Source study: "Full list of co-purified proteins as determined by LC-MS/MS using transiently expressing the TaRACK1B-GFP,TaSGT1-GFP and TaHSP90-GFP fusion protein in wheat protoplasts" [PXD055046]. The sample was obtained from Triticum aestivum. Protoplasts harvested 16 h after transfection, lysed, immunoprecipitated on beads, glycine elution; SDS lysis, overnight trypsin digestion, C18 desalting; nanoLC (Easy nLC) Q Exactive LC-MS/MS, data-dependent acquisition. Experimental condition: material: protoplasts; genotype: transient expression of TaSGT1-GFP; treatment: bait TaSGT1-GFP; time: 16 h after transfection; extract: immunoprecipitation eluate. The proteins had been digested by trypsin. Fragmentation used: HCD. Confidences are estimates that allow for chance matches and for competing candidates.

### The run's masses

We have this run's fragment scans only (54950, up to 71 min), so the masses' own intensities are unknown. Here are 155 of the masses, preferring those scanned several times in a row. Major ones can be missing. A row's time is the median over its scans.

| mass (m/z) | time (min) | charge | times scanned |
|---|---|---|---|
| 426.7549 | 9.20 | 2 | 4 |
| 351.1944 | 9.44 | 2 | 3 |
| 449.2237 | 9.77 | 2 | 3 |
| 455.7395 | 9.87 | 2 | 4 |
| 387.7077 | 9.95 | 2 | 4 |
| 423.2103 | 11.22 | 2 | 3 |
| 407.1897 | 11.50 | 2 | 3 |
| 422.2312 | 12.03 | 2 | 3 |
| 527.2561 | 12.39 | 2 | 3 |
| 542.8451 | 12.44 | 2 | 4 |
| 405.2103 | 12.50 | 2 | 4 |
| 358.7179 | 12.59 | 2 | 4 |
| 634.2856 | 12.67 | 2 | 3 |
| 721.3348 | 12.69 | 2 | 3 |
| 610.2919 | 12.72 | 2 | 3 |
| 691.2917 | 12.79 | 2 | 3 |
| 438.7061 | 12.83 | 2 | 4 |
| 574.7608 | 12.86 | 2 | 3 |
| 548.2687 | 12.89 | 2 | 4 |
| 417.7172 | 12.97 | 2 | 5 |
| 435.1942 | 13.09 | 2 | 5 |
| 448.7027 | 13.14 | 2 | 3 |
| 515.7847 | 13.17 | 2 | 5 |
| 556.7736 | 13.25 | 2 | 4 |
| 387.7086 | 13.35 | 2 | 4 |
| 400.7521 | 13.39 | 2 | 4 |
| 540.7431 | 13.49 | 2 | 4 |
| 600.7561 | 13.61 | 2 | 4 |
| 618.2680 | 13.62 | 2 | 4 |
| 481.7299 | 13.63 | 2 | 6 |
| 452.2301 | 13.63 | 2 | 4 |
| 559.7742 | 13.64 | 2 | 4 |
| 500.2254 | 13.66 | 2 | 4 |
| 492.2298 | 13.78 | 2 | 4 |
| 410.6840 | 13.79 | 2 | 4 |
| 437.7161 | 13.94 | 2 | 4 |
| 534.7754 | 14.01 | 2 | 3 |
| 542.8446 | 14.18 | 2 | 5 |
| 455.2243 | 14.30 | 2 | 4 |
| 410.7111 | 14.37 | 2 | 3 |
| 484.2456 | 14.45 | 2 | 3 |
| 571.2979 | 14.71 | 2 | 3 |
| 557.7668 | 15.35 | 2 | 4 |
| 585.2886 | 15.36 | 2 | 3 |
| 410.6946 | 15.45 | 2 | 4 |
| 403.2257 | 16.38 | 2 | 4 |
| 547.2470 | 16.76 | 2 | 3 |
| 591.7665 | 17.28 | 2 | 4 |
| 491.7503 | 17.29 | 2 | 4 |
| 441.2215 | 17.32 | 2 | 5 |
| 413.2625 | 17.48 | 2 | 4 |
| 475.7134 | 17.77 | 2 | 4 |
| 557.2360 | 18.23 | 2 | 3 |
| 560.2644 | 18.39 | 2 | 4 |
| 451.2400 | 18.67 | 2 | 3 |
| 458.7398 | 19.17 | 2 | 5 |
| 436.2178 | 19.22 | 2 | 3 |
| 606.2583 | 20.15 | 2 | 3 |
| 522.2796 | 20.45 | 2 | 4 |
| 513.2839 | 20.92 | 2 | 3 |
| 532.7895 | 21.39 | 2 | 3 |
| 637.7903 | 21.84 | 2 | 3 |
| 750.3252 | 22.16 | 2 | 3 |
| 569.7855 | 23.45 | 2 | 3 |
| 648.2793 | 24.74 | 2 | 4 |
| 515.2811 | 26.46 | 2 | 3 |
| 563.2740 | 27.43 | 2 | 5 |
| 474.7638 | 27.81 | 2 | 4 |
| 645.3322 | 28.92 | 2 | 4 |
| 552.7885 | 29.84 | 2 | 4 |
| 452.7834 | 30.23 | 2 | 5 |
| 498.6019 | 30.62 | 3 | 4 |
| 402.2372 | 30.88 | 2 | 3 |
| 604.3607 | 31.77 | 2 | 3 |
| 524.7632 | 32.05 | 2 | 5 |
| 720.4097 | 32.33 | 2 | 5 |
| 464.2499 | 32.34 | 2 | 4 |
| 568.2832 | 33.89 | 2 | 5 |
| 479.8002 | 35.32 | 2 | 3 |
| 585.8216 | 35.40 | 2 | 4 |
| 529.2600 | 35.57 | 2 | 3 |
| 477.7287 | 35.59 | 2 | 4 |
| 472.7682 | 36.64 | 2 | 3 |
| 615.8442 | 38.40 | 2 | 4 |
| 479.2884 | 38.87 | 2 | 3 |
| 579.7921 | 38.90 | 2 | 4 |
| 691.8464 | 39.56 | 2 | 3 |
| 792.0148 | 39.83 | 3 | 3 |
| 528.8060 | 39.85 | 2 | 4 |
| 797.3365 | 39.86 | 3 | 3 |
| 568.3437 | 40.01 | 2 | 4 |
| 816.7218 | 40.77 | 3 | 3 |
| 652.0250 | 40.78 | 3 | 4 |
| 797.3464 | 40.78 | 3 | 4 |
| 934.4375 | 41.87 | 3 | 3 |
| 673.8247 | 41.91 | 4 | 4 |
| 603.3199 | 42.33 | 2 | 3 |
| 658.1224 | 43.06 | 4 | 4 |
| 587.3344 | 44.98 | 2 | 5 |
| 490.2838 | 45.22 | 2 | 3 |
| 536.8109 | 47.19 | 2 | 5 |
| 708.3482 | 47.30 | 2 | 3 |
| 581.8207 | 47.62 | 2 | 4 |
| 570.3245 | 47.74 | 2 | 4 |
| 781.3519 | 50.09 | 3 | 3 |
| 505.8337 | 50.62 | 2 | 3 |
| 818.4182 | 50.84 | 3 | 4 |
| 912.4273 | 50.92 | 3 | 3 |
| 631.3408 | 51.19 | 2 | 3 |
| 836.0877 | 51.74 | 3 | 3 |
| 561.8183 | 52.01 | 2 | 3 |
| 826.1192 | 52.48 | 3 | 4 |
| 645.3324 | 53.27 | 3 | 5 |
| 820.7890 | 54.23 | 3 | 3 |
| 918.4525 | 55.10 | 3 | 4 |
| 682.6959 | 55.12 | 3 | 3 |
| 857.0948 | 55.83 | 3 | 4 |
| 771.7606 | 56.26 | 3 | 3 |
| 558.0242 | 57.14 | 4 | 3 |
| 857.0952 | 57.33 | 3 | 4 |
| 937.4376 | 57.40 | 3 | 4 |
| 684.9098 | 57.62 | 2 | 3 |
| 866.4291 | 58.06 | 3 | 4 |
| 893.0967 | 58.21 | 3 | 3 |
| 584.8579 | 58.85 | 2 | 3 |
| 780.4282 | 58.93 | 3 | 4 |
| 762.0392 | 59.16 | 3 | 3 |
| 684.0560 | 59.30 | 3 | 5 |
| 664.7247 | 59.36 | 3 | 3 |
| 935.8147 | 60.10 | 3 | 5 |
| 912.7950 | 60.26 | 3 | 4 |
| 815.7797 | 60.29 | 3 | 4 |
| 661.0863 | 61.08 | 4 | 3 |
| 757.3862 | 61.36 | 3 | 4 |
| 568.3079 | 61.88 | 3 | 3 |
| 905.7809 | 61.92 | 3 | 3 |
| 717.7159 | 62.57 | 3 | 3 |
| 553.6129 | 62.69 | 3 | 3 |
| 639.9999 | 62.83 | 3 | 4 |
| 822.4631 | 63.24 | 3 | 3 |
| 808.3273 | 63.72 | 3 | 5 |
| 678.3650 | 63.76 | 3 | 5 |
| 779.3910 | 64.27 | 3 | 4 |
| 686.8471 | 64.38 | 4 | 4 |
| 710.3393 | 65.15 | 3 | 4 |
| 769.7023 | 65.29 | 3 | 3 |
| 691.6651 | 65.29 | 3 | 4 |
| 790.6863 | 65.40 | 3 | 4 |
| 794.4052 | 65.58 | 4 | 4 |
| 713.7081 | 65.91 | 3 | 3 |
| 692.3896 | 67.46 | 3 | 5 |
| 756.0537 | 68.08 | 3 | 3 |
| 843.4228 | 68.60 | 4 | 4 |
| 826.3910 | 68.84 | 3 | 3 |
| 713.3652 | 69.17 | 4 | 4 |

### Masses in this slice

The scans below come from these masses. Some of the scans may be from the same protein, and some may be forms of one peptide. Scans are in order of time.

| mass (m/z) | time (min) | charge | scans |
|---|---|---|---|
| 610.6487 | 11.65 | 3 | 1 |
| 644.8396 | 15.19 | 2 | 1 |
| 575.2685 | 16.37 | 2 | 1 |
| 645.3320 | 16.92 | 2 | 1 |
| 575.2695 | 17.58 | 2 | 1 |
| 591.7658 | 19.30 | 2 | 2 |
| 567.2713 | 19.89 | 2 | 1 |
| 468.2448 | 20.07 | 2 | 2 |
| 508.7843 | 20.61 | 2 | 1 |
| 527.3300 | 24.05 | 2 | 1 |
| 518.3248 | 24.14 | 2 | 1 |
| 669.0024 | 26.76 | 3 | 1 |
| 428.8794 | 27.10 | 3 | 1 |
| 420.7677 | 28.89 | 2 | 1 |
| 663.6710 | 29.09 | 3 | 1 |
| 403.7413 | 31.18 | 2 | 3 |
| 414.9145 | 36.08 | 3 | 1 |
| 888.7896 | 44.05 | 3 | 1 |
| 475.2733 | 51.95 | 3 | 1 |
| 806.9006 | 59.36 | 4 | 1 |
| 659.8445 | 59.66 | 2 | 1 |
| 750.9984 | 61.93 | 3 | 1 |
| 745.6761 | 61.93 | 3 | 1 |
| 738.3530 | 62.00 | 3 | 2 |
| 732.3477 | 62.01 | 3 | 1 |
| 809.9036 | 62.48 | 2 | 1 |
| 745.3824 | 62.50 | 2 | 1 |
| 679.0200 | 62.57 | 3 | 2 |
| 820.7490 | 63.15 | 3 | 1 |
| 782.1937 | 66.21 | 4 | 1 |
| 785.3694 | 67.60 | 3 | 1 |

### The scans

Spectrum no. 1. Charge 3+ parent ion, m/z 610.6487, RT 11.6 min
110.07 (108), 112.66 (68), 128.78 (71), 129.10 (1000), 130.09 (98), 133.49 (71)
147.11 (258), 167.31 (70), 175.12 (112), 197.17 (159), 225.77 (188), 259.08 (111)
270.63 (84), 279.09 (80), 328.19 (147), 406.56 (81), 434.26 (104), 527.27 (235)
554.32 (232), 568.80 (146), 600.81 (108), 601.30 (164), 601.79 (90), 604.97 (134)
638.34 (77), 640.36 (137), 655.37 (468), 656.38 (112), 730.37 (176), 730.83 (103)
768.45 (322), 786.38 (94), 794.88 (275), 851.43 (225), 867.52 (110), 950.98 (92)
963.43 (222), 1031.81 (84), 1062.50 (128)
First choice: KIESDSSSEVITHNRK
Probability correct: 0.99
Competing matches: none
From: Small ribosomal subunit protein uS3c (rps3, Q95H49)
Fragment matches: 110.07 [immonium H], 129.10 [y1-H2O+], 130.09 [y1-NH3+], 147.11 [y1+], 328.19 [y5++], 434.26 [y7++], 554.32 [y4+], 604.97 [parent-NH3+++], 638.34 [y5-NH3+], 655.37 [y5+], 730.37 [y13++], 768.45 [y6+], 786.38 [y14-NH3++], 794.88 [y14++], 851.43 [y15++], 867.52 [y7+], 963.43 [b9+], 1062.50 [b10+]

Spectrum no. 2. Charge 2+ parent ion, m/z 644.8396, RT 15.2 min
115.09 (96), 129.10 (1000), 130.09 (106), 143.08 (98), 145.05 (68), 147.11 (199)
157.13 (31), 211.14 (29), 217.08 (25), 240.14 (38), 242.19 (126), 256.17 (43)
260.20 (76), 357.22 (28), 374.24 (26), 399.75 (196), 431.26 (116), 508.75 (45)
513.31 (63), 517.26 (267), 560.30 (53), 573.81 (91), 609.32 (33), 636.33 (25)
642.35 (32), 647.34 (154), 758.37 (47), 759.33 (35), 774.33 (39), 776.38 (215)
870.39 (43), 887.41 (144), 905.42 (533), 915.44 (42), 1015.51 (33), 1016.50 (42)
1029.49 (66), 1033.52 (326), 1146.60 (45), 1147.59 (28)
First choice: AAIKEESEGNLK
Probability correct: 0.99
Competing matches: none
From: Glyceraldehyde-3-phosphate dehydrogenase (GAPC6, A0A3B6PM88)
Fragment matches: 115.09 [a2+], 129.10 [y1-H2O+], 130.09 [y1-NH3+], 143.08 [b2+], 147.11 [y1+], 217.08 [internal ES], 242.19 [y2-H2O+], 256.17 [b3+], 260.20 [y2+], 357.22 [y3-NH3+], 374.24 [y3+], 431.26 [y4+], 508.75 [y9-NH3++], 513.31 [b5+], 517.26 [y9++], 560.30 [y5+], 573.81 [y10++], 609.32 [y11++], 636.33 [parent-NH3++], 642.35 [b6+], 647.34 [y6+], 758.37 [y7-H2O+], 776.38 [y7+], 887.41 [y8-H2O+], 905.42 [y8+], 915.44 [b9+], 1015.51 [y9-H2O+], 1016.50 [y9-NH3+], 1029.49 [b10+], 1033.52 [y9+], 1146.60 [y10+]

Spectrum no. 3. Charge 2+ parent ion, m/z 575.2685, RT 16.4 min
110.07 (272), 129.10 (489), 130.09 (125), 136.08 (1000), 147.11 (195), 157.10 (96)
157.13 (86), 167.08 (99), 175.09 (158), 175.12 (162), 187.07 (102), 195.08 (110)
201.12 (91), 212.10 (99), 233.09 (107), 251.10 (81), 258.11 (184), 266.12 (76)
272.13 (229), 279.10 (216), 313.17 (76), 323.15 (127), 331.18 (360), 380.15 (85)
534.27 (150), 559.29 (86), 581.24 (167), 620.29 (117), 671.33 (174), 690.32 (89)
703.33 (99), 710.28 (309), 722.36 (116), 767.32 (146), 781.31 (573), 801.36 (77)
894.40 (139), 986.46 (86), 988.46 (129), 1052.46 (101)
First choice: YDTVHGQW(ox)K
Probability correct: 0.90
Competing matches: none
From: Glyceraldehyde-3-phosphate dehydrogenase (GAPC6, A0A3B6PM88)
Fragment matches: 110.07 [immonium H], 129.10 [y1-H2O+], 130.09 [y1-NH3+], 136.08 [immonium Y], 147.11 [y1+], 251.10 [a2+], 279.10 [b2+], 323.15 [internal HGQ], 331.18 [y2-H2O+], 380.15 [b3+], 534.27 [y4+], 671.33 [y5+], 801.36 [b7+]

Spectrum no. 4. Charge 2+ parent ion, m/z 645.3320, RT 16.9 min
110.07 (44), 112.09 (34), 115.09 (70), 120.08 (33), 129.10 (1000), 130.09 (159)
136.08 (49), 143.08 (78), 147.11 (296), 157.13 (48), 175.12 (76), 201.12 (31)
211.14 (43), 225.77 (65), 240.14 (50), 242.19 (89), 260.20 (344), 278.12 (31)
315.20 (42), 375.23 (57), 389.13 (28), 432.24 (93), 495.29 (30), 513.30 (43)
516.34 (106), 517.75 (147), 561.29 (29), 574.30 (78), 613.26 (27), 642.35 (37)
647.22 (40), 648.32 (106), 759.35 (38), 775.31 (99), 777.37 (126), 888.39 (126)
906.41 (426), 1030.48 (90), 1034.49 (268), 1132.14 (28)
Relative to scan 2, this peptide measures about 0.98 Da heavier. Shared peaks include scan 2's b2+, b5+, b6+, y1+ and y2+. Moved by the same mass: scan 2's b10+ to 1030.48, y3+ to 375.23, y4+ to 432.24, y5+ to 561.29, y6+ to 648.32.
First choice: AAIKEESEGN(deam)LK
Probability correct: 0.99
Competing matches: none
From: Glyceraldehyde-3-phosphate dehydrogenase (GAPC6, A0A3B6PM88)
Fragment matches: 115.09 [a2+], 129.10 [y1-H2O+], 130.09 [y1-NH3+], 143.08 [b2+], 147.11 [y1+], 242.19 [y2-H2O+], 260.20 [y2+], 375.23 [y3+], 389.13 [internal SEGN(deam)], 432.24 [y4+], 495.29 [b5-H2O+], 513.30 [b5+], 517.75 [y9++], 561.29 [y5+], 574.30 [y10++], 642.35 [b6+], 648.32 [y6+], 759.35 [y7-H2O+], 777.37 [y7+], 888.39 [y8-H2O+], 906.41 [y8+], 1030.48 [b10+], 1034.49 [y9+]

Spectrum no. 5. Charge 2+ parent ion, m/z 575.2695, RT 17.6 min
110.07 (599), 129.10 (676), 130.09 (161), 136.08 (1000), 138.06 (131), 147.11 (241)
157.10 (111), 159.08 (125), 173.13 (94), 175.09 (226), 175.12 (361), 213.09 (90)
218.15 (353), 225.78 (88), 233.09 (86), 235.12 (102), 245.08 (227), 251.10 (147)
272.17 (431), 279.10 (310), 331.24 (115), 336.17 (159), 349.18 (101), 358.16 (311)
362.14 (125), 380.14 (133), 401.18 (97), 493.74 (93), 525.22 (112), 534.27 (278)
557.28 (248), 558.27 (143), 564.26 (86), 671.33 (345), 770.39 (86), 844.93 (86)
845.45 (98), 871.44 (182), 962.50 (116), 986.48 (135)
The same precursor as scan 3. Shared peaks include scan 3's b2+, b3+, y1+, y4+ and y5+.
First choice: YDTVHGQW(ox)K
Probability correct: 0.90
Competing matches: none
From: Glyceraldehyde-3-phosphate dehydrogenase (GAPC6, A0A3B6PM88)
Fragment matches: 110.07 [immonium H], 129.10 [y1-H2O+], 130.09 [y1-NH3+], 136.08 [immonium Y], 147.11 [y1+], 251.10 [a2+], 279.10 [b2+], 336.17 [y5++], 349.18 [y2+], 362.14 [b3-H2O+], 380.14 [b3+], 401.18 [b7++], 493.74 [y8++], 525.22 [internal HGQW(ox)], 534.27 [y4+], 671.33 [y5+], 770.39 [y6+], 871.44 [y7+], 986.48 [y8+]

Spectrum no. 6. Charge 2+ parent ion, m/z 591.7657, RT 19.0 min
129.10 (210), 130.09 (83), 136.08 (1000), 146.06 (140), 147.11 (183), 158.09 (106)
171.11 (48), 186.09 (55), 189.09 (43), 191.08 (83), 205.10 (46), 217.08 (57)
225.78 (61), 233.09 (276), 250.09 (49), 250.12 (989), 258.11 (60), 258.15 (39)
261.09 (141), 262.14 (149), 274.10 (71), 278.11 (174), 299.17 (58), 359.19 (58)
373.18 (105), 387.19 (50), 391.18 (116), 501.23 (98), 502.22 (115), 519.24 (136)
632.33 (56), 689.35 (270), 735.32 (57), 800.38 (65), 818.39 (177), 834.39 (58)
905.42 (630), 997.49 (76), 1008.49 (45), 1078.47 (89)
First choice: NYSEGLQEDK
Probability correct: 0.99
Competing matches: none
From: Small ribosomal subunit protein uS3c (rps3, Q95H49)
Fragment matches: 129.10 [y1-H2O+], 130.09 [y1-NH3+], 136.08 [immonium Y], 147.11 [y1+], 171.11 [internal GL], 189.09 [internal SE-CO], 217.08 [internal SE], 250.12 [a2+], 258.11 [internal QE], 261.09 [b2-NH3+], 262.14 [y2+], 274.10 [internal SEG], 278.11 [b2+], 299.17 [internal GLQ], 387.19 [internal SEGL], 391.18 [y3+], 501.23 [y4-H2O+], 519.24 [y4+], 632.33 [y5+], 689.35 [y6+], 800.38 [y7-H2O+], 818.39 [y7+], 905.42 [y8+]

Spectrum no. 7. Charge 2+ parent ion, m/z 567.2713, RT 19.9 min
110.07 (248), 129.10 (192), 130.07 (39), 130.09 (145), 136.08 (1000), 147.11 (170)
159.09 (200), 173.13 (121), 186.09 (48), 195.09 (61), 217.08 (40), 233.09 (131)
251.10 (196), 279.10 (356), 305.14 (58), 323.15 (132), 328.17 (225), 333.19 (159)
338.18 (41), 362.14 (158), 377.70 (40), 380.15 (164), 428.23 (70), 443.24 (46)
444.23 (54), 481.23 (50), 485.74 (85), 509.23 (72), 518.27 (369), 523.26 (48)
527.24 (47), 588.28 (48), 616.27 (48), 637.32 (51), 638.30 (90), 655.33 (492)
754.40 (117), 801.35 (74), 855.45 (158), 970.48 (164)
Relative to scan 3, this peptide measures about 15.99 Da lighter. Recurring here: scan 3's b2+, b3+, b7+ and y1+. Shifted by that mass: scan 3's y4+ to 518.27, y5+ to 655.33.
First choice: YDTVHGQWK
Probability correct: 0.99
Competing matches: none
From: Glyceraldehyde-3-phosphate dehydrogenase (GAPC6, A0A3B6PM88)
Fragment matches: 110.07 [immonium H], 129.10 [y1-H2O+], 130.09 [y1-NH3+], 136.08 [immonium Y], 147.11 [y1+], 159.09 [immonium W], 186.09 [internal GQ], 195.09 [internal HG], 217.08 [internal DT], 251.10 [a2+], 279.10 [b2+], 323.15 [internal HGQ], 328.17 [y5++], 333.19 [y2+], 338.18 [internal TVH], 362.14 [b3-H2O+], 377.70 [y6++], 380.15 [b3+], 428.23 [y7++], 443.24 [y3-H2O+], 444.23 [y3-NH3+], 485.74 [y8++], 509.23 [internal HGQW], 518.27 [y4+], 588.28 [a5+], 616.27 [b5+], 655.33 [y5+], 754.40 [y6+], 801.35 [b7+], 855.45 [y7+], 970.48 [y8+]

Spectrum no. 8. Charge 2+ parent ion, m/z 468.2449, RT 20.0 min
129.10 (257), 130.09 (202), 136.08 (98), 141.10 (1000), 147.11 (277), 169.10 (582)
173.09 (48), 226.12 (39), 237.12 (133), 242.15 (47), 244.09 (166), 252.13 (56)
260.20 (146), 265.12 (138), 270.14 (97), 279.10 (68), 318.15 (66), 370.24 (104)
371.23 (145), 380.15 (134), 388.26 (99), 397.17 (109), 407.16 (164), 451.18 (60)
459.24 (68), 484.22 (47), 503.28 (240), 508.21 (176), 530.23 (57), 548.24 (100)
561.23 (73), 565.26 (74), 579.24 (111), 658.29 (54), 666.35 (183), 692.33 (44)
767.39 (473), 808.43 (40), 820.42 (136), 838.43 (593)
First choice: PATYDQIK
Probability correct: 0.99
Competing matches: none
From: Glyceraldehyde-3-phosphate dehydrogenase (GAPC6, A0A3B6PM88)
Fragment matches: 129.10 [y1-H2O+], 130.09 [y1-NH3+], 136.08 [immonium Y], 141.10 [a2+], 147.11 [y1+], 169.10 [b2+], 173.09 [internal AT], 237.12 [internal TY-CO], 242.15 [a3+], 244.09 [internal DQ], 252.13 [b3-H2O+], 260.20 [y2+], 265.12 [internal TY], 270.14 [b3+], 279.10 [internal YD], 370.24 [y3-H2O+], 371.23 [y3-NH3+], 380.15 [internal TYD], 388.26 [y3+], 407.16 [internal YDQ], 451.18 [internal ATYD], 459.24 [parent-H2O++], 503.28 [y4+], 508.21 [internal TYDQ], 530.23 [b5-H2O+], 548.24 [b5+], 658.29 [b6-H2O+], 666.35 [y5+], 767.39 [y6+], 820.42 [y7-H2O+], 838.43 [y7+]

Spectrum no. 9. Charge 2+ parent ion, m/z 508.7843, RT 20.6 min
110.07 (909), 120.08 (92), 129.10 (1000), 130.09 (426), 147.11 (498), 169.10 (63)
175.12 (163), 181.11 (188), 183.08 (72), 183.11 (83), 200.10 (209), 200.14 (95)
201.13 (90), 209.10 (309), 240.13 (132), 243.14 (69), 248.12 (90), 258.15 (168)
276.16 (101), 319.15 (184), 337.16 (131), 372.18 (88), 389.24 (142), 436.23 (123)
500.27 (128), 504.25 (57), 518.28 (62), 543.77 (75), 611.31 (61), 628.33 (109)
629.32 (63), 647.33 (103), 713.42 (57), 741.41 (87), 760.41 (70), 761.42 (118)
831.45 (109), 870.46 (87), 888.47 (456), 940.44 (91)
First choice: KGAIEELEK
Probability correct: 0.99
Competing matches: none
From: Small ribosomal subunit protein uS3c (rps3, Q95H49)
Fragment matches: 129.10 [y1-H2O+], 130.09 [y1-NH3+], 147.11 [y1+], 169.10 [b2-NH3+], 240.13 [b3-NH3+], 243.14 [internal IE], 258.15 [y2-H2O+], 276.16 [y2+], 372.18 [internal IEE], 389.24 [y3+], 436.23 [y8-NH3++], 500.27 [parent-NH3++], 518.28 [y4+], 611.31 [b6-NH3+], 628.33 [b6+], 629.32 [y5-H2O+], 647.33 [y5+], 713.42 [a7+], 741.41 [b7+], 760.41 [y6+], 831.45 [y7+], 870.46 [b8+], 888.47 [y8+]

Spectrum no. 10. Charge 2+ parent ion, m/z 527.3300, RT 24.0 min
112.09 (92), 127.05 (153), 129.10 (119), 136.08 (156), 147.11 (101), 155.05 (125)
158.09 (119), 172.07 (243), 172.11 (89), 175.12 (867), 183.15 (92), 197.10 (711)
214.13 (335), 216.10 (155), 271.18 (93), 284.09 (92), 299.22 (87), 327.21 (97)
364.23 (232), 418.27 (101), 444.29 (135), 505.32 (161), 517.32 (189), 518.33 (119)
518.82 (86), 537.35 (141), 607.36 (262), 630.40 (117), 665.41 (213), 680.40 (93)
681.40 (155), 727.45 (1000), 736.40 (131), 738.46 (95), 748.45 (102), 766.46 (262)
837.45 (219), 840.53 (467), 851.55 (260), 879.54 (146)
First choice: GRLPLQTIR
Probability correct: 0.99
Competing matches: none
From: Small ribosomal subunit protein uS3c (rps3, Q95H49)
Fragment matches: 112.09 [immonium R-NH3], 158.09 [y1-NH3+], 175.12 [y1+], 197.10 [b2-NH3+], 214.13 [b2+], 271.18 [y2-NH3+], 299.22 [a3+], 327.21 [b3+], 364.23 [y6++], 517.32 [y4+], 518.82 [parent-NH3++], 537.35 [b5+], 630.40 [y5+], 665.41 [b6+], 727.45 [y6+], 738.46 [a7+], 748.45 [b7-H2O+], 766.46 [b7+], 840.53 [y7+], 851.55 [a8+], 879.54 [b8+]

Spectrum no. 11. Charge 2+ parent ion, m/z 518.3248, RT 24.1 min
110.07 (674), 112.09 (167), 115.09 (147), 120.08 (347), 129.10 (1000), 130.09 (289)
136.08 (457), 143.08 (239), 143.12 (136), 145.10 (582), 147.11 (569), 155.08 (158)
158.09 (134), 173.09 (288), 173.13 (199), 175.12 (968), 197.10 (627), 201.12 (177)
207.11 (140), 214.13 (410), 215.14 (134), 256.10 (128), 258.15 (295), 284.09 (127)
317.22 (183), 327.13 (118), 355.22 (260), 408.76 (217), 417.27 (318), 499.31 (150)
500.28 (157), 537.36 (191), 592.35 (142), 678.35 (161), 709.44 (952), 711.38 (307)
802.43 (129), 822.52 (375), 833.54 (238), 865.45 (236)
Relative to scan 10, this peptide measures about 18.01 Da lighter. Shared peaks include that scan's b2+, b5+ and y1+. Moved by the same mass, divided by the ion's charge: scan 10's y6+ to 709.44, y6++ to 355.22, y7+ to 822.52.
First choice: GRLPLQT(-h2o)IR
Probability correct: 0.85
Competing matches: anything else (0.15)
From: Small ribosomal subunit protein uS3c (rps3, Q95H49)
Fragment matches: 112.09 [immonium R-NH3], 158.09 [y1-NH3+], 175.12 [y1+], 197.10 [b2-NH3+], 214.13 [b2+], 355.22 [y6++], 537.36 [b5+], 709.44 [y6+], 822.52 [y7+]

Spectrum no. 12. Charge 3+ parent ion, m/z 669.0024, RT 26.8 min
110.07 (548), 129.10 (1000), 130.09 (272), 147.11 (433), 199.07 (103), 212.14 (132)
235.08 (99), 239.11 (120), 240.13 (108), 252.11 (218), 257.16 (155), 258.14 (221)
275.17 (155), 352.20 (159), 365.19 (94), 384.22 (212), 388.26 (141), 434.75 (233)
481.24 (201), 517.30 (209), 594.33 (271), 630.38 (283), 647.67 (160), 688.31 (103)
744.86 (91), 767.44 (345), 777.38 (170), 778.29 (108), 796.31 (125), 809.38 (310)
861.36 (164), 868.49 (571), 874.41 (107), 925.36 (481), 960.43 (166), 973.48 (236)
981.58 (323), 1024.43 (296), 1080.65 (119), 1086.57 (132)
First choice: KM(ox)DSGSSSEVITHIEIQK
Probability correct: 0.99
Competing matches: none
From: Small ribosomal subunit protein uS3c (rps3, Q95H49)
Fragment matches: 110.07 [immonium H], 129.10 [y1-H2O+], 130.09 [y1-NH3+], 147.11 [y1+], 212.14 [b2-CH4SO+], 239.11 [internal TH], 257.16 [y2-H2O+], 258.14 [y2-NH3+], 275.17 [y2+], 352.20 [internal ITH], 384.22 [y6++], 388.26 [y3+], 434.75 [y7++], 481.24 [internal THIE], 517.30 [y4+], 630.38 [y5+], 647.67 [parent-CH4SO+++], 688.31 [b13++], 744.86 [b14++], 767.44 [y6+], 796.31 [b8+], 809.38 [b15++], 861.36 [b9-CH4SO+], 868.49 [y7+], 925.36 [b9+], 960.43 [b10-CH4SO+], 981.58 [y8+], 1024.43 [b10+], 1080.65 [y9+]
Likely interfering peptide: NHIVTEWDAPR, 2+, precursor 669.33. Ions: 252.11 [b2+], 365.19 [b3+], 874.41 [y7+], 973.48 [y8+], 1086.57 [y9+]

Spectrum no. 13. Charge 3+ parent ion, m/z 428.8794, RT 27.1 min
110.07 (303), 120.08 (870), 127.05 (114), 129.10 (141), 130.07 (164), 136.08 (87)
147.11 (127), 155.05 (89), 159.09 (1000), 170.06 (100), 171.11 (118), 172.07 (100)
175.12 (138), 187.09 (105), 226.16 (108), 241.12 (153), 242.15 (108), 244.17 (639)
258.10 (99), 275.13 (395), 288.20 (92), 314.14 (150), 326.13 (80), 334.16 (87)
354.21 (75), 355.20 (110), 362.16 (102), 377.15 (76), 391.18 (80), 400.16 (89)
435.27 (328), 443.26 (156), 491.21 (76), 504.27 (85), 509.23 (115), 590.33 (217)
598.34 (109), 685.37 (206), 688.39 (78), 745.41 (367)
First choice: HHSFWFAQPK
Probability correct: 0.99
Competing matches: none
From: Small ribosomal subunit protein uS3c (rps3, Q95H49)
Fragment matches: 110.07 [immonium H], 120.08 [immonium F], 129.10 [y1-H2O+], 147.11 [y1+], 159.09 [immonium W], 226.16 [y2-H2O+], 244.17 [y2+], 275.13 [b2+], 334.16 [internal FW], 354.21 [y3-H2O+], 355.20 [y3-NH3+], 362.16 [b3+], 443.26 [y4+], 491.21 [b4-H2O+], 509.23 [b4+], 590.33 [y5+]

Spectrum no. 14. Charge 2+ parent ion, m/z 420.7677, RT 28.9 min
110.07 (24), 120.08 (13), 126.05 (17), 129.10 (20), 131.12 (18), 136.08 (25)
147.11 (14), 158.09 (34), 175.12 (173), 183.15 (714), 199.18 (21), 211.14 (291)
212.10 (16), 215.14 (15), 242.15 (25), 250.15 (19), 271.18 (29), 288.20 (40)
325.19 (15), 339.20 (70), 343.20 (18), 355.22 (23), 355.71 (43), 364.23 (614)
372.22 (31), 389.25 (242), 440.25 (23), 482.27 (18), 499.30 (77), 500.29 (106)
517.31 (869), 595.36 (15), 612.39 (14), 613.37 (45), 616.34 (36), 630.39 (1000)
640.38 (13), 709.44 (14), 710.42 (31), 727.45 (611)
Against scan 10, this peptide measures about 213.12 Da lighter. Shared peaks include scan 10's y1+, y4+, y5+, y6+ and y6++.
First choice: LPLQTIR
Probability correct: 0.99
Competing matches: none
From: Small ribosomal subunit protein uS3c (rps3, Q95H49)
Fragment matches: 158.09 [y1-NH3+], 175.12 [y1+], 183.15 [a2+], 211.14 [b2+], 215.14 [internal TI], 242.15 [internal LQ], 250.15 [y4-H2O++], 271.18 [y2-NH3+], 288.20 [y2+], 325.19 [internal LQT-H2O], 339.20 [internal PLQ], 343.20 [internal LQT], 355.22 [y6-H2O++], 355.71 [y6-NH3++], 364.23 [y6++], 372.22 [y3-NH3+], 389.25 [y3+], 440.25 [internal PLQT], 499.30 [y4-H2O+], 500.29 [y4-NH3+], 517.31 [y4+], 612.39 [y5-H2O+], 613.37 [y5-NH3+], 630.39 [y5+], 709.44 [y6-H2O+], 710.42 [y6-NH3+], 727.45 [y6+]

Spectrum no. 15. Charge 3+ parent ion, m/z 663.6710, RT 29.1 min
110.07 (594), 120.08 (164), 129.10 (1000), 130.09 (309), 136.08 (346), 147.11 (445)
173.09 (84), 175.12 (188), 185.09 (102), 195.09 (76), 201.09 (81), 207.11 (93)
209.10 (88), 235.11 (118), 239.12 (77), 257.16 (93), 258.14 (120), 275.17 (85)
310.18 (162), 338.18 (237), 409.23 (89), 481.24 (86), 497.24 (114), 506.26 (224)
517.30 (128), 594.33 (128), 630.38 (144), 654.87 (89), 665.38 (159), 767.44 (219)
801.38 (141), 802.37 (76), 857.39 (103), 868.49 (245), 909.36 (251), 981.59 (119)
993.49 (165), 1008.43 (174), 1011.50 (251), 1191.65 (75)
Against scan 12, the neutral mass is about 15.99 Da lighter. Recurring here: that scan's y1+, y2+, y4+, y5+, y6+, y7+ and y8+. Moved by the same mass, divided by the ion's charge: scan 12's b9+ to 909.36, b10+ to 1008.43, b15++ to 801.38.
First choice: KMDSGSSSEVITHIEIQK
Probability correct: 0.99
Competing matches: none
From: Small ribosomal subunit protein uS3c (rps3, Q95H49)
Fragment matches: 110.07 [immonium H], 129.10 [y1-H2O+], 130.09 [y1-NH3+], 147.11 [y1+], 239.12 [internal TH], 257.16 [y2-H2O+], 258.14 [y2-NH3+], 275.17 [y2+], 481.24 [internal THIE], 517.30 [y4+], 630.38 [y5+], 767.44 [y6+], 801.38 [b15++], 868.49 [y7+], 909.36 [b9+], 981.59 [y8+], 1008.43 [b10+]

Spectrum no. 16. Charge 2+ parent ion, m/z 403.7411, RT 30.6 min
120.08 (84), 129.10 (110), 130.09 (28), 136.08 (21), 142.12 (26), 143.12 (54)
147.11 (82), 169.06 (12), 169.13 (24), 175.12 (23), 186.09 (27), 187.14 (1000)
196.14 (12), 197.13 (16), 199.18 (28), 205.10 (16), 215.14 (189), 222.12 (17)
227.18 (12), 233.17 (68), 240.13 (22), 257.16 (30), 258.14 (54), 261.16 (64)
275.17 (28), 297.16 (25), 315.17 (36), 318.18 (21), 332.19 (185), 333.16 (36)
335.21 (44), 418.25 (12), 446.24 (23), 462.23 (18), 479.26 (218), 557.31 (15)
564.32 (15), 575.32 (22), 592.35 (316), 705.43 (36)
First choice: TLLFGQK
Probability correct: 0.99
Competing matches: none
From: a variant or close relative of Glyceraldehyde-3-phosphate dehydrogenase (GAPC6, A0A3B6PM88)
Fragment matches: 120.08 [immonium F], 129.10 [y1-H2O+], 130.09 [y1-NH3+], 147.11 [y1+], 186.09 [internal GQ], 187.14 [a2+], 197.13 [b2-H2O+], 199.18 [internal LL-CO], 205.10 [internal FG], 215.14 [b2+], 227.18 [internal LL], 233.17 [internal LF-CO], 240.13 [y4++], 257.16 [y2-H2O+], 258.14 [y2-NH3+], 261.16 [internal LF], 275.17 [y2+], 315.17 [y3-NH3+], 318.18 [internal LFG], 332.19 [y3+], 333.16 [internal FGQ], 446.24 [internal LFGQ], 462.23 [y4-NH3+], 479.26 [y4+], 575.32 [y5-NH3+], 592.35 [y5+], 705.43 [y6+]

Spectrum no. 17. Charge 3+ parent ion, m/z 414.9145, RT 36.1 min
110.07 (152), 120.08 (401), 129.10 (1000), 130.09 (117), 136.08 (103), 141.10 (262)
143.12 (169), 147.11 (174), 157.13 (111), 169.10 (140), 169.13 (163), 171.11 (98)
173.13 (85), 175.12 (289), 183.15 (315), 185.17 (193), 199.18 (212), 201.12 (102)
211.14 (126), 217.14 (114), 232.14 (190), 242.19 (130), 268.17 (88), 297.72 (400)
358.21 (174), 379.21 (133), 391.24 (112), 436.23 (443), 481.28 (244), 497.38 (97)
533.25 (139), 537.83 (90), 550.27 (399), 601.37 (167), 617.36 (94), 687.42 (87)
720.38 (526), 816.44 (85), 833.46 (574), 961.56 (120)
First choice: APIKIGINGFGR
Probability correct: 0.99
Competing matches: none
From: Glyceraldehyde-3-phosphate dehydrogenase (GAPC6, A0A3B6PM88)
Fragment matches: 120.08 [immonium F], 141.10 [a2+], 143.12 [internal IG-CO], 169.10 [b2+], 171.11 [internal IG], 175.12 [y1+], 183.15 [internal PI-CO], 211.14 [internal PI], 232.14 [y2+], 242.19 [internal IK], 379.21 [y3+], 391.24 [y11+++], 436.23 [y4+], 481.28 [y9++], 533.25 [y5-NH3+], 537.83 [y10++], 550.27 [y5+], 720.38 [y7+], 816.44 [y8-NH3+], 833.46 [y8+], 961.56 [y9+]

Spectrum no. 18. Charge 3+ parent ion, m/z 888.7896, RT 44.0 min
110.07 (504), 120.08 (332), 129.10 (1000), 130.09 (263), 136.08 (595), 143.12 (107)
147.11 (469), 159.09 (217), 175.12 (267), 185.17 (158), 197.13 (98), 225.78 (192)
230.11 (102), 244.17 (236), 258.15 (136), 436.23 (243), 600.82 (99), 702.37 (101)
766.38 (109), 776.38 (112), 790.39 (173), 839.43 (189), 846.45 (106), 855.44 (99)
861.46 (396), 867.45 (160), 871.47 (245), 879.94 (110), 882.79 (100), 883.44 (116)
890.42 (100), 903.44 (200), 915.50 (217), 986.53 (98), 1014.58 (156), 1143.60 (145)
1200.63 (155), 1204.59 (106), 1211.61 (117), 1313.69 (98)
First choice: VINDRFGIVEGLM(ox)TTVHAM(ox)TATQK
Probability correct: 0.90
Competing matches: none
From: Glyceraldehyde-3-phosphate dehydrogenase (GAPC6, A0A3B6PM88)
Fragment matches: 110.07 [immonium H], 120.08 [immonium F], 129.10 [y1-H2O+], 130.09 [y1-NH3+], 147.11 [y1+], 185.17 [a2+], 258.15 [y2-NH3+], 600.82 [b11++], 766.38 [y7+], 839.43 [y8-CH4SO+], 867.45 [parent-CH4SO+++], 882.79 [parent-H2O+++], 903.44 [y8+], 915.50 [b8+], 1014.58 [b9+], 1143.60 [b10+], 1200.63 [b11+], 1204.59 [y11+]

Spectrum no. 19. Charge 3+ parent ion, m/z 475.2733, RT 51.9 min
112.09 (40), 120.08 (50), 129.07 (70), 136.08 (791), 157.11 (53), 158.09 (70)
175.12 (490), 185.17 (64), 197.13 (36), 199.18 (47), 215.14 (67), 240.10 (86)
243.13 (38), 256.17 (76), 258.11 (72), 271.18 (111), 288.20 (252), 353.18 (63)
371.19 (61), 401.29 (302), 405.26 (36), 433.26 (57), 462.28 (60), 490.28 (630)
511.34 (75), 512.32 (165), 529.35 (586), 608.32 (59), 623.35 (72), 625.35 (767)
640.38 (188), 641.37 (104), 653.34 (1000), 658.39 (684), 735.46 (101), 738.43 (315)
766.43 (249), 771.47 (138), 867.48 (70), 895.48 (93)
First choice: RYLGYLEQLLR
Probability correct: 0.99
Competing matches: none
From: Alpha-S1-casein (CSN1S1, P02662, Bos taurus), a common contaminant
Fragment matches: 112.09 [immonium R-NH3], 136.08 [immonium Y], 157.11 [y1-H2O+], 158.09 [y1-NH3+], 175.12 [y1+], 215.14 [internal LE-CO], 240.10 [internal EQ-H2O], 243.13 [internal LE], 258.11 [internal EQ], 271.18 [y2-NH3+], 288.20 [y2+], 353.18 [internal LEQ-H2O], 371.19 [internal LEQ], 401.29 [y3+], 405.26 [a3+], 433.26 [b3+], 462.28 [a4+], 490.28 [b4+], 511.34 [y4-H2O+], 512.32 [y4-NH3+], 529.35 [y4+], 625.35 [b10++], 640.38 [y5-H2O+], 653.34 [b5+], 658.39 [y5+], 738.43 [a6+], 766.43 [b6+], 771.47 [y6+], 867.48 [a7+], 895.48 [b7+]

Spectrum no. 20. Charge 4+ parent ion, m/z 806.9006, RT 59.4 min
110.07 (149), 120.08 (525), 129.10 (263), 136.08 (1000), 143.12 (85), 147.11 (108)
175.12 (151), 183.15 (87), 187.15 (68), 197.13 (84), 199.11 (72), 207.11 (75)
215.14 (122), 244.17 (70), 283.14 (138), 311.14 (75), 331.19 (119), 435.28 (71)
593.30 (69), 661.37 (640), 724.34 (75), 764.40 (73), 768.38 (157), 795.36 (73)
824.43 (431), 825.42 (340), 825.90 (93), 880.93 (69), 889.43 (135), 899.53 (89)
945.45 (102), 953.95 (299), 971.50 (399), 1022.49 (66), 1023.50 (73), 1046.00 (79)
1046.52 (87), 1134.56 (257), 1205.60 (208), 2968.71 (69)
First choice: EGIHAQQ(deam)KEPM(ox)IGVNQELAYFYPELFR
Probability correct: 0.40
Competing matches: EGIHAQ(deam)QKEPM(ox)IGVNQELAYFYPELFR (0.40); anything else (0.20)
From: Alpha-S1-casein (CSN1S1, P02662, Bos taurus), a common contaminant, if the peptide is right
Fragment matches (top candidate): 110.07 [immonium H], 120.08 [immonium F], 136.08 [immonium Y], 175.12 [y1+], 283.14 [internal YF-CO], 311.14 [internal YF], 331.19 [y5++], 435.28 [y3+], 593.30 [b16+++], 661.37 [y5+], 768.38 [b14++], 824.43 [y6+], 880.93 [b16-NH3++], 889.43 [b16++], 945.45 [b17-NH3++], 953.95 [b17++], 971.50 [y7+], 1022.49 [b9+], 1023.50 [b9+ 13C], 1046.00 [b19++], 1134.56 [y8+], 1205.60 [y9+]

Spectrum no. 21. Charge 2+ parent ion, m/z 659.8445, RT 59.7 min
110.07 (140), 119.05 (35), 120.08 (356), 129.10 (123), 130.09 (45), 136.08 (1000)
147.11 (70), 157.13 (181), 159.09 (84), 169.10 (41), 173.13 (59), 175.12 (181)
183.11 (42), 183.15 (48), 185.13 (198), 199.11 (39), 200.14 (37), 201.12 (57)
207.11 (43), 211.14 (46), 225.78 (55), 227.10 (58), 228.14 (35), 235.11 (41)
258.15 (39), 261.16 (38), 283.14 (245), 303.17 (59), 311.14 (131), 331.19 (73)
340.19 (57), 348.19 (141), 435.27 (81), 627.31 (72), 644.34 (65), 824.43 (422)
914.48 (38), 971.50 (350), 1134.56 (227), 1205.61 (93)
First choice: LAYFYPELFR
Probability correct: 0.99
Competing matches: none
From: Alpha-S1-casein (CSN1S1, P02662, Bos taurus), a common contaminant
Fragment matches: 120.08 [immonium F], 136.08 [immonium Y], 157.13 [a2+], 175.12 [y1+], 185.13 [b2+], 199.11 [internal PE-CO], 207.11 [internal AY-CO], 227.10 [internal PE], 235.11 [internal AY], 261.16 [internal LF], 283.14 [internal YF-CO], 311.14 [internal YF], 331.19 [y5++], 340.19 [internal PEL], 348.19 [b3+], 435.27 [y3+], 644.34 [y5-NH3+], 824.43 [y6+], 971.50 [y7+], 1134.56 [y8+], 1205.61 [y9+]

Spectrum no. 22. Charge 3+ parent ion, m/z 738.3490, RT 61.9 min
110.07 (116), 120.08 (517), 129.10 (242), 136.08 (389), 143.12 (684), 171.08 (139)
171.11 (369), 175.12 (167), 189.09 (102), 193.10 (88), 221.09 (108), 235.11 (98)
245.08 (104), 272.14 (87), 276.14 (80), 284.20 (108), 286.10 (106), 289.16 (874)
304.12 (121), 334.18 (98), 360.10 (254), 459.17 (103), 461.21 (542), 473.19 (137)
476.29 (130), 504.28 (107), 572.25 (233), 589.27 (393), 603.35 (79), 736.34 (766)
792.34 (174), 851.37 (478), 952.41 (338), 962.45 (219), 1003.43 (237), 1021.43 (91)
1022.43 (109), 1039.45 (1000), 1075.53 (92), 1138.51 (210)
First choice: GILGYVDEDLVSTDFQGDNR
Probability correct: 0.99
Competing matches: none
From: Glyceraldehyde-3-phosphate dehydrogenase (GAPC6, A0A3B6PM88)
Fragment matches: 120.08 [immonium F], 136.08 [immonium Y], 143.12 [a2+], 171.08 [internal ST-H2O], 171.11 [b2+], 175.12 [y1+], 189.09 [internal ST], 193.10 [internal GY-CO], 221.09 [internal GY], 245.08 [internal DE], 272.14 [y2-NH3+], 276.14 [internal FQ], 284.20 [b3+], 286.10 [internal STD-H2O], 289.16 [y2+], 304.12 [internal STD], 334.18 [internal LGY], 360.10 [internal DED], 459.17 [internal VDED], 461.21 [y4+], 473.19 [internal DEDL], 476.29 [a5+], 504.28 [b5+], 572.25 [y5-NH3+], 589.27 [y5+], 603.35 [b6+], 736.34 [y6+], 851.37 [y7+], 952.41 [y8+], 962.45 [b9+], 1021.43 [y9-H2O+], 1022.43 [y9-H2O+ 13C], 1039.45 [y9+], 1075.53 [b10+], 1138.51 [y10+]

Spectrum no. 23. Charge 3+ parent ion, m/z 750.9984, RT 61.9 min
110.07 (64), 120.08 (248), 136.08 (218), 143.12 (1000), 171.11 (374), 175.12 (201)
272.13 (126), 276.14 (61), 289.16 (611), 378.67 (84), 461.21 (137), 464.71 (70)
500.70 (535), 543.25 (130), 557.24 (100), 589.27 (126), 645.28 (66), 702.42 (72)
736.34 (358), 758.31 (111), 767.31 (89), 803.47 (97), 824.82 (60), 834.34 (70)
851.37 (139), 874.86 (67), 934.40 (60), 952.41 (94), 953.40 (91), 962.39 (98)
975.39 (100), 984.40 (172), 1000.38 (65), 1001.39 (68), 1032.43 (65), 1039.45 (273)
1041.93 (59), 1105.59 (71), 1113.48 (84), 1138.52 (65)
First choice: no confident match

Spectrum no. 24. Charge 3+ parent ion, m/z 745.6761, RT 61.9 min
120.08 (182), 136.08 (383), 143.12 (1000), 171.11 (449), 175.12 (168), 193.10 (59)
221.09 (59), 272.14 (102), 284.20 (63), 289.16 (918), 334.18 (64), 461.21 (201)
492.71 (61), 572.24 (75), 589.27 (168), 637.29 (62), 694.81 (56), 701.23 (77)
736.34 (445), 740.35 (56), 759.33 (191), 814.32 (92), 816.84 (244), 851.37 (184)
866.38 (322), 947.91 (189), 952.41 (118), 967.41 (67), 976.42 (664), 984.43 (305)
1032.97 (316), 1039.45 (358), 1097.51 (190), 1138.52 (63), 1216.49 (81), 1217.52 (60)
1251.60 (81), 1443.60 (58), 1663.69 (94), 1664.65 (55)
Relative to scan 22, this peptide measures about 21.98 Da heavier. The peaks in common include scan 22's y2+, y4+, y5+, y6+, y7+, y8+, y9+ and y10+. Shifted by that mass: that scan's b9+ to 984.43, b10+ to 1097.51.
First choice: GILGYVDEDLVSTDFQGDNR + a sodium ion in place of a proton (+21.982 Da) (site open)
Probability correct: 0.90
Competing matches: none
From: Glyceraldehyde-3-phosphate dehydrogenase (GAPC6, A0A3B6PM88)
Fragment matches: 120.08 [immonium F], 136.08 [immonium Y], 143.12 [a2+], 171.11 [b2+], 175.12 [y1+], 193.10 [internal GY-CO], 221.09 [internal GY], 272.14 [y2-NH3+], 284.20 [b3+], 289.16 [y2+], 334.18 [internal LGY], 461.21 [y4+], 572.24 [y5-NH3+], 589.27 [y5+], 694.81 [y12++], 736.34 [y6+], 759.33 [y13++], 816.84 [y14++], 851.37 [y7+], 866.38 [y15++], 947.91 [y16++], 952.41 [y8+], 967.41 [y17-H2O++], 976.42 [y17++], 984.43 [b9+], 1032.97 [y18++], 1039.45 [y9+], 1097.51 [b10+], 1138.52 [y10+], 1251.60 [y11+]

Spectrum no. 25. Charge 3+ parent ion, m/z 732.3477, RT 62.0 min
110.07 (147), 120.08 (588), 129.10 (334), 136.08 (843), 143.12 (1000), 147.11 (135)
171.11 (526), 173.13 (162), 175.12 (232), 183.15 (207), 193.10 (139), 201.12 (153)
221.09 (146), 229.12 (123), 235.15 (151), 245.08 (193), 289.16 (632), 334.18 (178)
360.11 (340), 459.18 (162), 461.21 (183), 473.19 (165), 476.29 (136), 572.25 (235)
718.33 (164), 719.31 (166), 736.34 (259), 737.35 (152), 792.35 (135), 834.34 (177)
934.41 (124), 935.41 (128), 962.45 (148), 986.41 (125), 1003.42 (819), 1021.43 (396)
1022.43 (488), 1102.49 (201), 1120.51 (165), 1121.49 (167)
First choice: GILGYVDEDLVST(-h2o)DFQGDNR
Probability correct: 0.25
Competing matches: GILGYVDEDLVSTD(-h2o)FQGDNR (0.15); anything else (0.60)
From: Glyceraldehyde-3-phosphate dehydrogenase (GAPC6, A0A3B6PM88), if the peptide is right
Fragment matches (top candidate): 120.08 [immonium F], 136.08 [immonium Y], 143.12 [a2+], 171.11 [b2+], 175.12 [y1+], 193.10 [internal GY-CO], 201.12 [internal DL-CO], 221.09 [internal GY], 229.12 [internal DL], 245.08 [internal DE], 289.16 [y2+], 334.18 [internal LGY], 360.11 [internal DED], 459.18 [internal VDED], 461.21 [y4+], 473.19 [internal DEDL], 572.25 [y5-NH3+], 718.33 [y6-H2O+], 719.31 [y6-NH3+], 736.34 [y6+], 834.34 [y7-NH3+], 934.41 [y8+], 935.41 [y8+ 13C], 962.45 [b9+], 1003.42 [y9-H2O+], 1021.43 [y9+], 1022.43 [y9+ 13C], 1102.49 [y10-H2O+], 1120.51 [y10+]

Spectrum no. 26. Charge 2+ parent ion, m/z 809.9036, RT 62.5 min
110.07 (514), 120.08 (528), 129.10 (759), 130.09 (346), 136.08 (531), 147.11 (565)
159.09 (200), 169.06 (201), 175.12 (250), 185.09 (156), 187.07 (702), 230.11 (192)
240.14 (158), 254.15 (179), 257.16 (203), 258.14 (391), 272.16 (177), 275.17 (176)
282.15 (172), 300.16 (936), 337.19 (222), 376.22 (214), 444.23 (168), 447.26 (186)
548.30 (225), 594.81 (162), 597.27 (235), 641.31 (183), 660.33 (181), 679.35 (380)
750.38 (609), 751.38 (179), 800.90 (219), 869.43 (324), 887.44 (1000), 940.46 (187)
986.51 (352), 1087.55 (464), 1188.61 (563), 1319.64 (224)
First choice: EGLMTTVHAMTATQK
Probability correct: 0.99
Competing matches: none
From: Glyceraldehyde-3-phosphate dehydrogenase (GAPC6, A0A3B6PM88)
Fragment matches: 110.07 [immonium H], 129.10 [y1-H2O+], 130.09 [y1-NH3+], 147.11 [y1+], 169.06 [b2-H2O+], 187.07 [b2+], 230.11 [internal TQ], 257.16 [y2-H2O+], 258.14 [y2-NH3+], 272.16 [a3+], 275.17 [y2+], 282.15 [b3-H2O+], 300.16 [b3+], 376.22 [y3+], 444.23 [y8++], 447.26 [y4+], 548.30 [y5+], 594.81 [y11++], 660.33 [y12++], 679.35 [y6+], 750.38 [y7+], 800.90 [parent-H2O++], 869.43 [b8+], 887.44 [y8+], 940.46 [b9+], 986.51 [y9+], 1087.55 [y10+], 1188.61 [y11+], 1319.64 [y12+]

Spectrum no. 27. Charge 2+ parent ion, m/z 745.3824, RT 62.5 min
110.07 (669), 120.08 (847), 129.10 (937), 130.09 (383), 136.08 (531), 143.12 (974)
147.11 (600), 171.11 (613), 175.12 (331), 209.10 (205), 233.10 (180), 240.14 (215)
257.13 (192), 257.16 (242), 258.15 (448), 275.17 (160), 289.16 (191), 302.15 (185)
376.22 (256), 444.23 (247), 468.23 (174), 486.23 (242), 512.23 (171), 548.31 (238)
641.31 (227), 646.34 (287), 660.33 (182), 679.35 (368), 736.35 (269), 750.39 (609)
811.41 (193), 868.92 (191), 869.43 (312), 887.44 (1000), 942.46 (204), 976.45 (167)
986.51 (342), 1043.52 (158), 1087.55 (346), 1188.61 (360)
Relative to scan 26, this peptide measures about 129.04 Da lighter. The peaks in common include scan 26's y6+, y7+, y8+, y8++, y9+, y10+, y11+ and y12++. Shifted by that mass: scan 26's b3+ to 171.11 (b2+ here), b9+ to 811.41 (b8+ here).
First choice: GLMTTVHAMTATQK
Probability correct: 0.99
Competing matches: none
From: Glyceraldehyde-3-phosphate dehydrogenase (GAPC6, A0A3B6PM88)
Fragment matches: 110.07 [immonium H], 129.10 [y1-H2O+], 130.09 [y1-NH3+], 143.12 [a2+], 147.11 [y1+], 171.11 [b2+], 209.10 [internal HA], 233.10 [internal MT], 257.16 [y2-H2O+], 258.15 [y2-NH3+], 275.17 [y2+], 302.15 [b3+], 376.22 [y3+], 444.23 [y8++], 548.31 [y5+], 660.33 [y12++], 679.35 [y6+], 750.39 [y7+], 811.41 [b8+], 869.43 [y8-H2O+], 887.44 [y8+], 942.46 [b9+], 986.51 [y9+], 1087.55 [y10+], 1188.61 [y11+]

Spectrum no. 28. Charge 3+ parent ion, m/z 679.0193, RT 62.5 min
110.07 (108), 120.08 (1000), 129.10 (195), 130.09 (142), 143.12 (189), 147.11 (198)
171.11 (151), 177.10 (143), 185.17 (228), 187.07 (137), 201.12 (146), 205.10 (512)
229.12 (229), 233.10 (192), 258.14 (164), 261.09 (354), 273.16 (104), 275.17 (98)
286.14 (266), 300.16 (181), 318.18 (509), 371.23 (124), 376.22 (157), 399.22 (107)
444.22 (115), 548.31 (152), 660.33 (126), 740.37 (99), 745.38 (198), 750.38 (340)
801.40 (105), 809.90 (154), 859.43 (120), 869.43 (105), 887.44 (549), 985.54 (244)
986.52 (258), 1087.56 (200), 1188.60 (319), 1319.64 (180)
Compared with scan 26, the neutral mass is about 416.24 Da heavier. Shared peaks include that scan's y7+, y8+, y8++, y9+, y10+, y11+, y12+ and y12++.
First choice: FGIVEGLMTTVHAMTATQK
Probability correct: 0.99
Competing matches: none
From: Glyceraldehyde-3-phosphate dehydrogenase (GAPC6, A0A3B6PM88)
Fragment matches: 110.07 [immonium H], 120.08 [immonium F], 129.10 [y1-H2O+], 130.09 [y1-NH3+], 143.12 [internal GI-CO], 147.11 [y1+], 171.11 [internal GI], 177.10 [a2+], 187.07 [internal EG], 201.12 [internal TV], 205.10 [b2+], 229.12 [internal VE], 233.10 [internal MT], 258.14 [y2-NH3+], 275.17 [y2+], 286.14 [internal VEG], 300.16 [internal EGL], 318.18 [b3+], 376.22 [y3+], 399.22 [internal GIVE], 444.22 [y8++], 548.31 [y5+], 660.33 [y12++], 745.38 [y14++], 750.38 [y7+], 809.90 [y15++], 859.43 [y16++], 869.43 [y8-H2O+], 887.44 [y8+], 986.52 [y9+], 1087.56 [y10+], 1188.60 [y11+], 1319.64 [y12+]

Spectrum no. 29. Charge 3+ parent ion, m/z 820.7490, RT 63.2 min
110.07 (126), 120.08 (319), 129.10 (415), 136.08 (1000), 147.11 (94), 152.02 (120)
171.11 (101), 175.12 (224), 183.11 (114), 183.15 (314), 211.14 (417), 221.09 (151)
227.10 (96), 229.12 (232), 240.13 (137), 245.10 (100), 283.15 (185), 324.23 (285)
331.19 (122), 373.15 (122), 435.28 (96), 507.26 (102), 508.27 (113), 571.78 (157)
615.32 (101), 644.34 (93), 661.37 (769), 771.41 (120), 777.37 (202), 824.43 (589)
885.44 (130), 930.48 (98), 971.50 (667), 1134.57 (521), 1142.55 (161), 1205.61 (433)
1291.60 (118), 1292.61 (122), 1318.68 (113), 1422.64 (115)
Compared with scan 21, the neutral mass is about 1141.55 Da heavier. The peaks in common include that scan's y1+, y3+, y5++, y6+, y7+, y8+ and y9+.
First choice: KEPM(ox)IGVNQELAYFYPELFR
Probability correct: 0.90
Competing matches: KEP(ox)MIGVNQELAYFYPELFR (0.05)
From: Alpha-S1-casein (CSN1S1, P02662, Bos taurus), a common contaminant
Fragment matches (top candidate): 120.08 [immonium F], 136.08 [immonium Y], 171.11 [internal IG], 175.12 [y1+], 227.10 [internal EP], 240.13 [b2-H2O+], 245.10 [internal PM(ox)], 331.19 [y5++], 435.28 [y3+], 507.26 [b9++], 571.78 [b10++], 615.32 [b5+], 644.34 [y5-NH3+], 661.37 [y5+], 771.41 [b7+], 824.43 [y6+], 971.50 [y7+], 1134.57 [y8+], 1142.55 [b10+], 1205.61 [y9+], 1318.68 [y10+]

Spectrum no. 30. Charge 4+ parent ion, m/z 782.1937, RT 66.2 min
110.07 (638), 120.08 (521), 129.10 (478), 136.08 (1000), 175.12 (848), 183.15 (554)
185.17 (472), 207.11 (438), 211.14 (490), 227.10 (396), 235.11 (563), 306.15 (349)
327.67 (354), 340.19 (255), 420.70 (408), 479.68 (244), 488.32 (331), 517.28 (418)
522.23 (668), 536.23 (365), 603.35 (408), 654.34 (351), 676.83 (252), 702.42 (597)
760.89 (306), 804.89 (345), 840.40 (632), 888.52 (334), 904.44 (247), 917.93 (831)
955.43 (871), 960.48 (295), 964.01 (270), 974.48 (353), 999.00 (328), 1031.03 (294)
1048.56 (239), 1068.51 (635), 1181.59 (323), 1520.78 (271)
First choice: VLPELNGKLTGMAFRVPTVDVSVVDLTVR
Probability correct: 0.60
Competing matches: anything else (0.40)
From: Glyceraldehyde-3-phosphate dehydrogenase (GAPC6, A0A3B6PM88), if the peptide is right
Fragment matches: 120.08 [immonium F], 175.12 [y1+], 185.17 [a2+], 488.32 [y4+], 603.35 [y5+], 702.42 [y6+], 888.52 [y8+]

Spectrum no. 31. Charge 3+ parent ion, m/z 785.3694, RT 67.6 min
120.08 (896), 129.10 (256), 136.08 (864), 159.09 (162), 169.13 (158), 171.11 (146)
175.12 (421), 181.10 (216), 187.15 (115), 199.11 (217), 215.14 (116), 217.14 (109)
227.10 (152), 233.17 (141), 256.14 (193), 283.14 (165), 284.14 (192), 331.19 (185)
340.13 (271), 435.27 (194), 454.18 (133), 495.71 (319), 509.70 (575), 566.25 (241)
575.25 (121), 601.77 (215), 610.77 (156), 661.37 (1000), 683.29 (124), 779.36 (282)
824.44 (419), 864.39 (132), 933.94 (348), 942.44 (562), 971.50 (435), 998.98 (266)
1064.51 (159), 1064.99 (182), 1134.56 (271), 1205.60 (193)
Relative to scan 21, the neutral mass is about 1035.41 Da heavier. Recurring here: that scan's y1+, y3+, y5++, y6+, y7+, y8+ and y9+.
First choice: EPMIGVNQELAYFYPELFR with a potassium ion in place of a proton (+37.956 Da) (unlocalised)
Probability correct: 0.90
Competing matches: none
From: Alpha-S1-casein (CSN1S1, P02662, Bos taurus), a common contaminant
Fragment matches: 120.08 [immonium F], 136.08 [immonium Y], 171.11 [internal IG], 175.12 [y1+], 199.11 [a2+], 227.10 [b2+], 331.19 [y5++], 340.13 [b3-H2O+], 435.27 [y3+], 661.37 [y5+], 779.36 [parent-H2O+++], 824.44 [y6+], 864.39 [y13++], 933.94 [y15-NH3++], 942.44 [y15++], 971.50 [y7+], 998.98 [y16++], 1064.51 [y17++], 1134.56 [y8+], 1205.60 [y9+]

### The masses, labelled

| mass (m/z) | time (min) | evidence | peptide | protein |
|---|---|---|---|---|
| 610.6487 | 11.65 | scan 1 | KIESDSSSEVITHNRK | rps3 |
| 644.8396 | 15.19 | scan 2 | AAIKEESEGNLK | GAPC6 |
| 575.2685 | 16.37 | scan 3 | YDTVHGQW(ox)K | GAPC6 |
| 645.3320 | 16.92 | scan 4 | AAIKEESEGN(deam)LK | GAPC6 |
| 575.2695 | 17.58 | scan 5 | YDTVHGQW(ox)K | GAPC6 |
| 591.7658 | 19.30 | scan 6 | NYSEGLQEDK | rps3 |
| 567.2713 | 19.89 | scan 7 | YDTVHGQWK | GAPC6 |
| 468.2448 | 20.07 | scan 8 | PATYDQIK | GAPC6 |
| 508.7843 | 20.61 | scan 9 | KGAIEELEK | rps3 |
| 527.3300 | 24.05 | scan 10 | GRLPLQTIR | rps3 |
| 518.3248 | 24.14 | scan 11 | GRLPLQT(-h2o)IR | rps3 |
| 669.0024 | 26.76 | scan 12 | KM(ox)DSGSSSEVITHIEIQK | rps3 |
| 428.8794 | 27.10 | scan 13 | HHSFWFAQPK | rps3 |
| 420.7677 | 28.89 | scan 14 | LPLQTIR | rps3 |
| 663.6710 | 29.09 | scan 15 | KMDSGSSSEVITHIEIQK | rps3 |
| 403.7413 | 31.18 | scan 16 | TLLFGQK | a variant or close relative of GAPC6 |
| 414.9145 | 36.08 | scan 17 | APIKIGINGFGR | GAPC6 |
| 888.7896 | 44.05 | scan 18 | VINDRFGIVEGLM(ox)TTVHAM(ox)TATQK | GAPC6 |
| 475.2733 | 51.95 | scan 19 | RYLGYLEQLLR | CSN1S1 of Bos taurus, a contaminant |
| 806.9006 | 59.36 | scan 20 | EGIHAQQ(deam)KEPM(ox)IGVNQELAYFYPELFR (only a guess) | CSN1S1 of Bos taurus, a contaminant, if the peptide is right |
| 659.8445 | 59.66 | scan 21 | LAYFYPELFR | CSN1S1 of Bos taurus, a contaminant |
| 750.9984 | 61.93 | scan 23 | unknown | - |
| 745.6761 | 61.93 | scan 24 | GILGYVDEDLVSTDFQGDNR, carrying a sodium ion in place of a proton (+21.982 Da) at an undetermined site | GAPC6 |
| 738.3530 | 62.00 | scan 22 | GILGYVDEDLVSTDFQGDNR | GAPC6 |
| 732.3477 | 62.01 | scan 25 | GILGYVDEDLVST(-h2o)DFQGDNR (only a guess) | GAPC6, if the peptide is right |
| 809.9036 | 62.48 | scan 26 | EGLMTTVHAMTATQK | GAPC6 |
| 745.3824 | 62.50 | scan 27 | GLMTTVHAMTATQK | GAPC6 |
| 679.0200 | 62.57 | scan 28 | FGIVEGLMTTVHAMTATQK | GAPC6 |
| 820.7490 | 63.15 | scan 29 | KEPM(ox)IGVNQELAYFYPELFR (site uncertain) | CSN1S1 of Bos taurus, a contaminant |
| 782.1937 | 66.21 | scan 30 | VLPELNGKLTGMAFRVPTVDVSVVDLTVR (uncertain) | GAPC6, if the peptide is right |
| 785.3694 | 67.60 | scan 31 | EPMIGVNQELAYFYPELFR + a potassium ion in place of a proton (+37.956 Da) (site open) | CSN1S1 of Bos taurus, a contaminant |

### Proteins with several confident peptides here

- Scans 1, 6, 9, 10, 11, 12, 13, 14 and 15: 7 peptides of Small ribosomal subunit protein uS3c (rps3, Q95H49). These scans cover residues 18-37, 58-90, 110-118 and 203-211 of its 239 residues.
- Scans 2, 3, 4, 5, 7, 8, 16, 17, 18, 22, 24, 26, 27 and 28: 10 peptides of Glyceraldehyde-3-phosphate dehydrogenase (GAPC6, A0A3B6PM88) or of its close relatives. Scans 25 and 30 may belong here too.
- Scans 19, 21, 29 and 31: 4 peptides of Alpha-S1-casein (CSN1S1, P02662, Bos taurus), a common contaminant. These scans cover residues 105-115 and 147-166 of its 214 residues. Scan 20 may belong here too.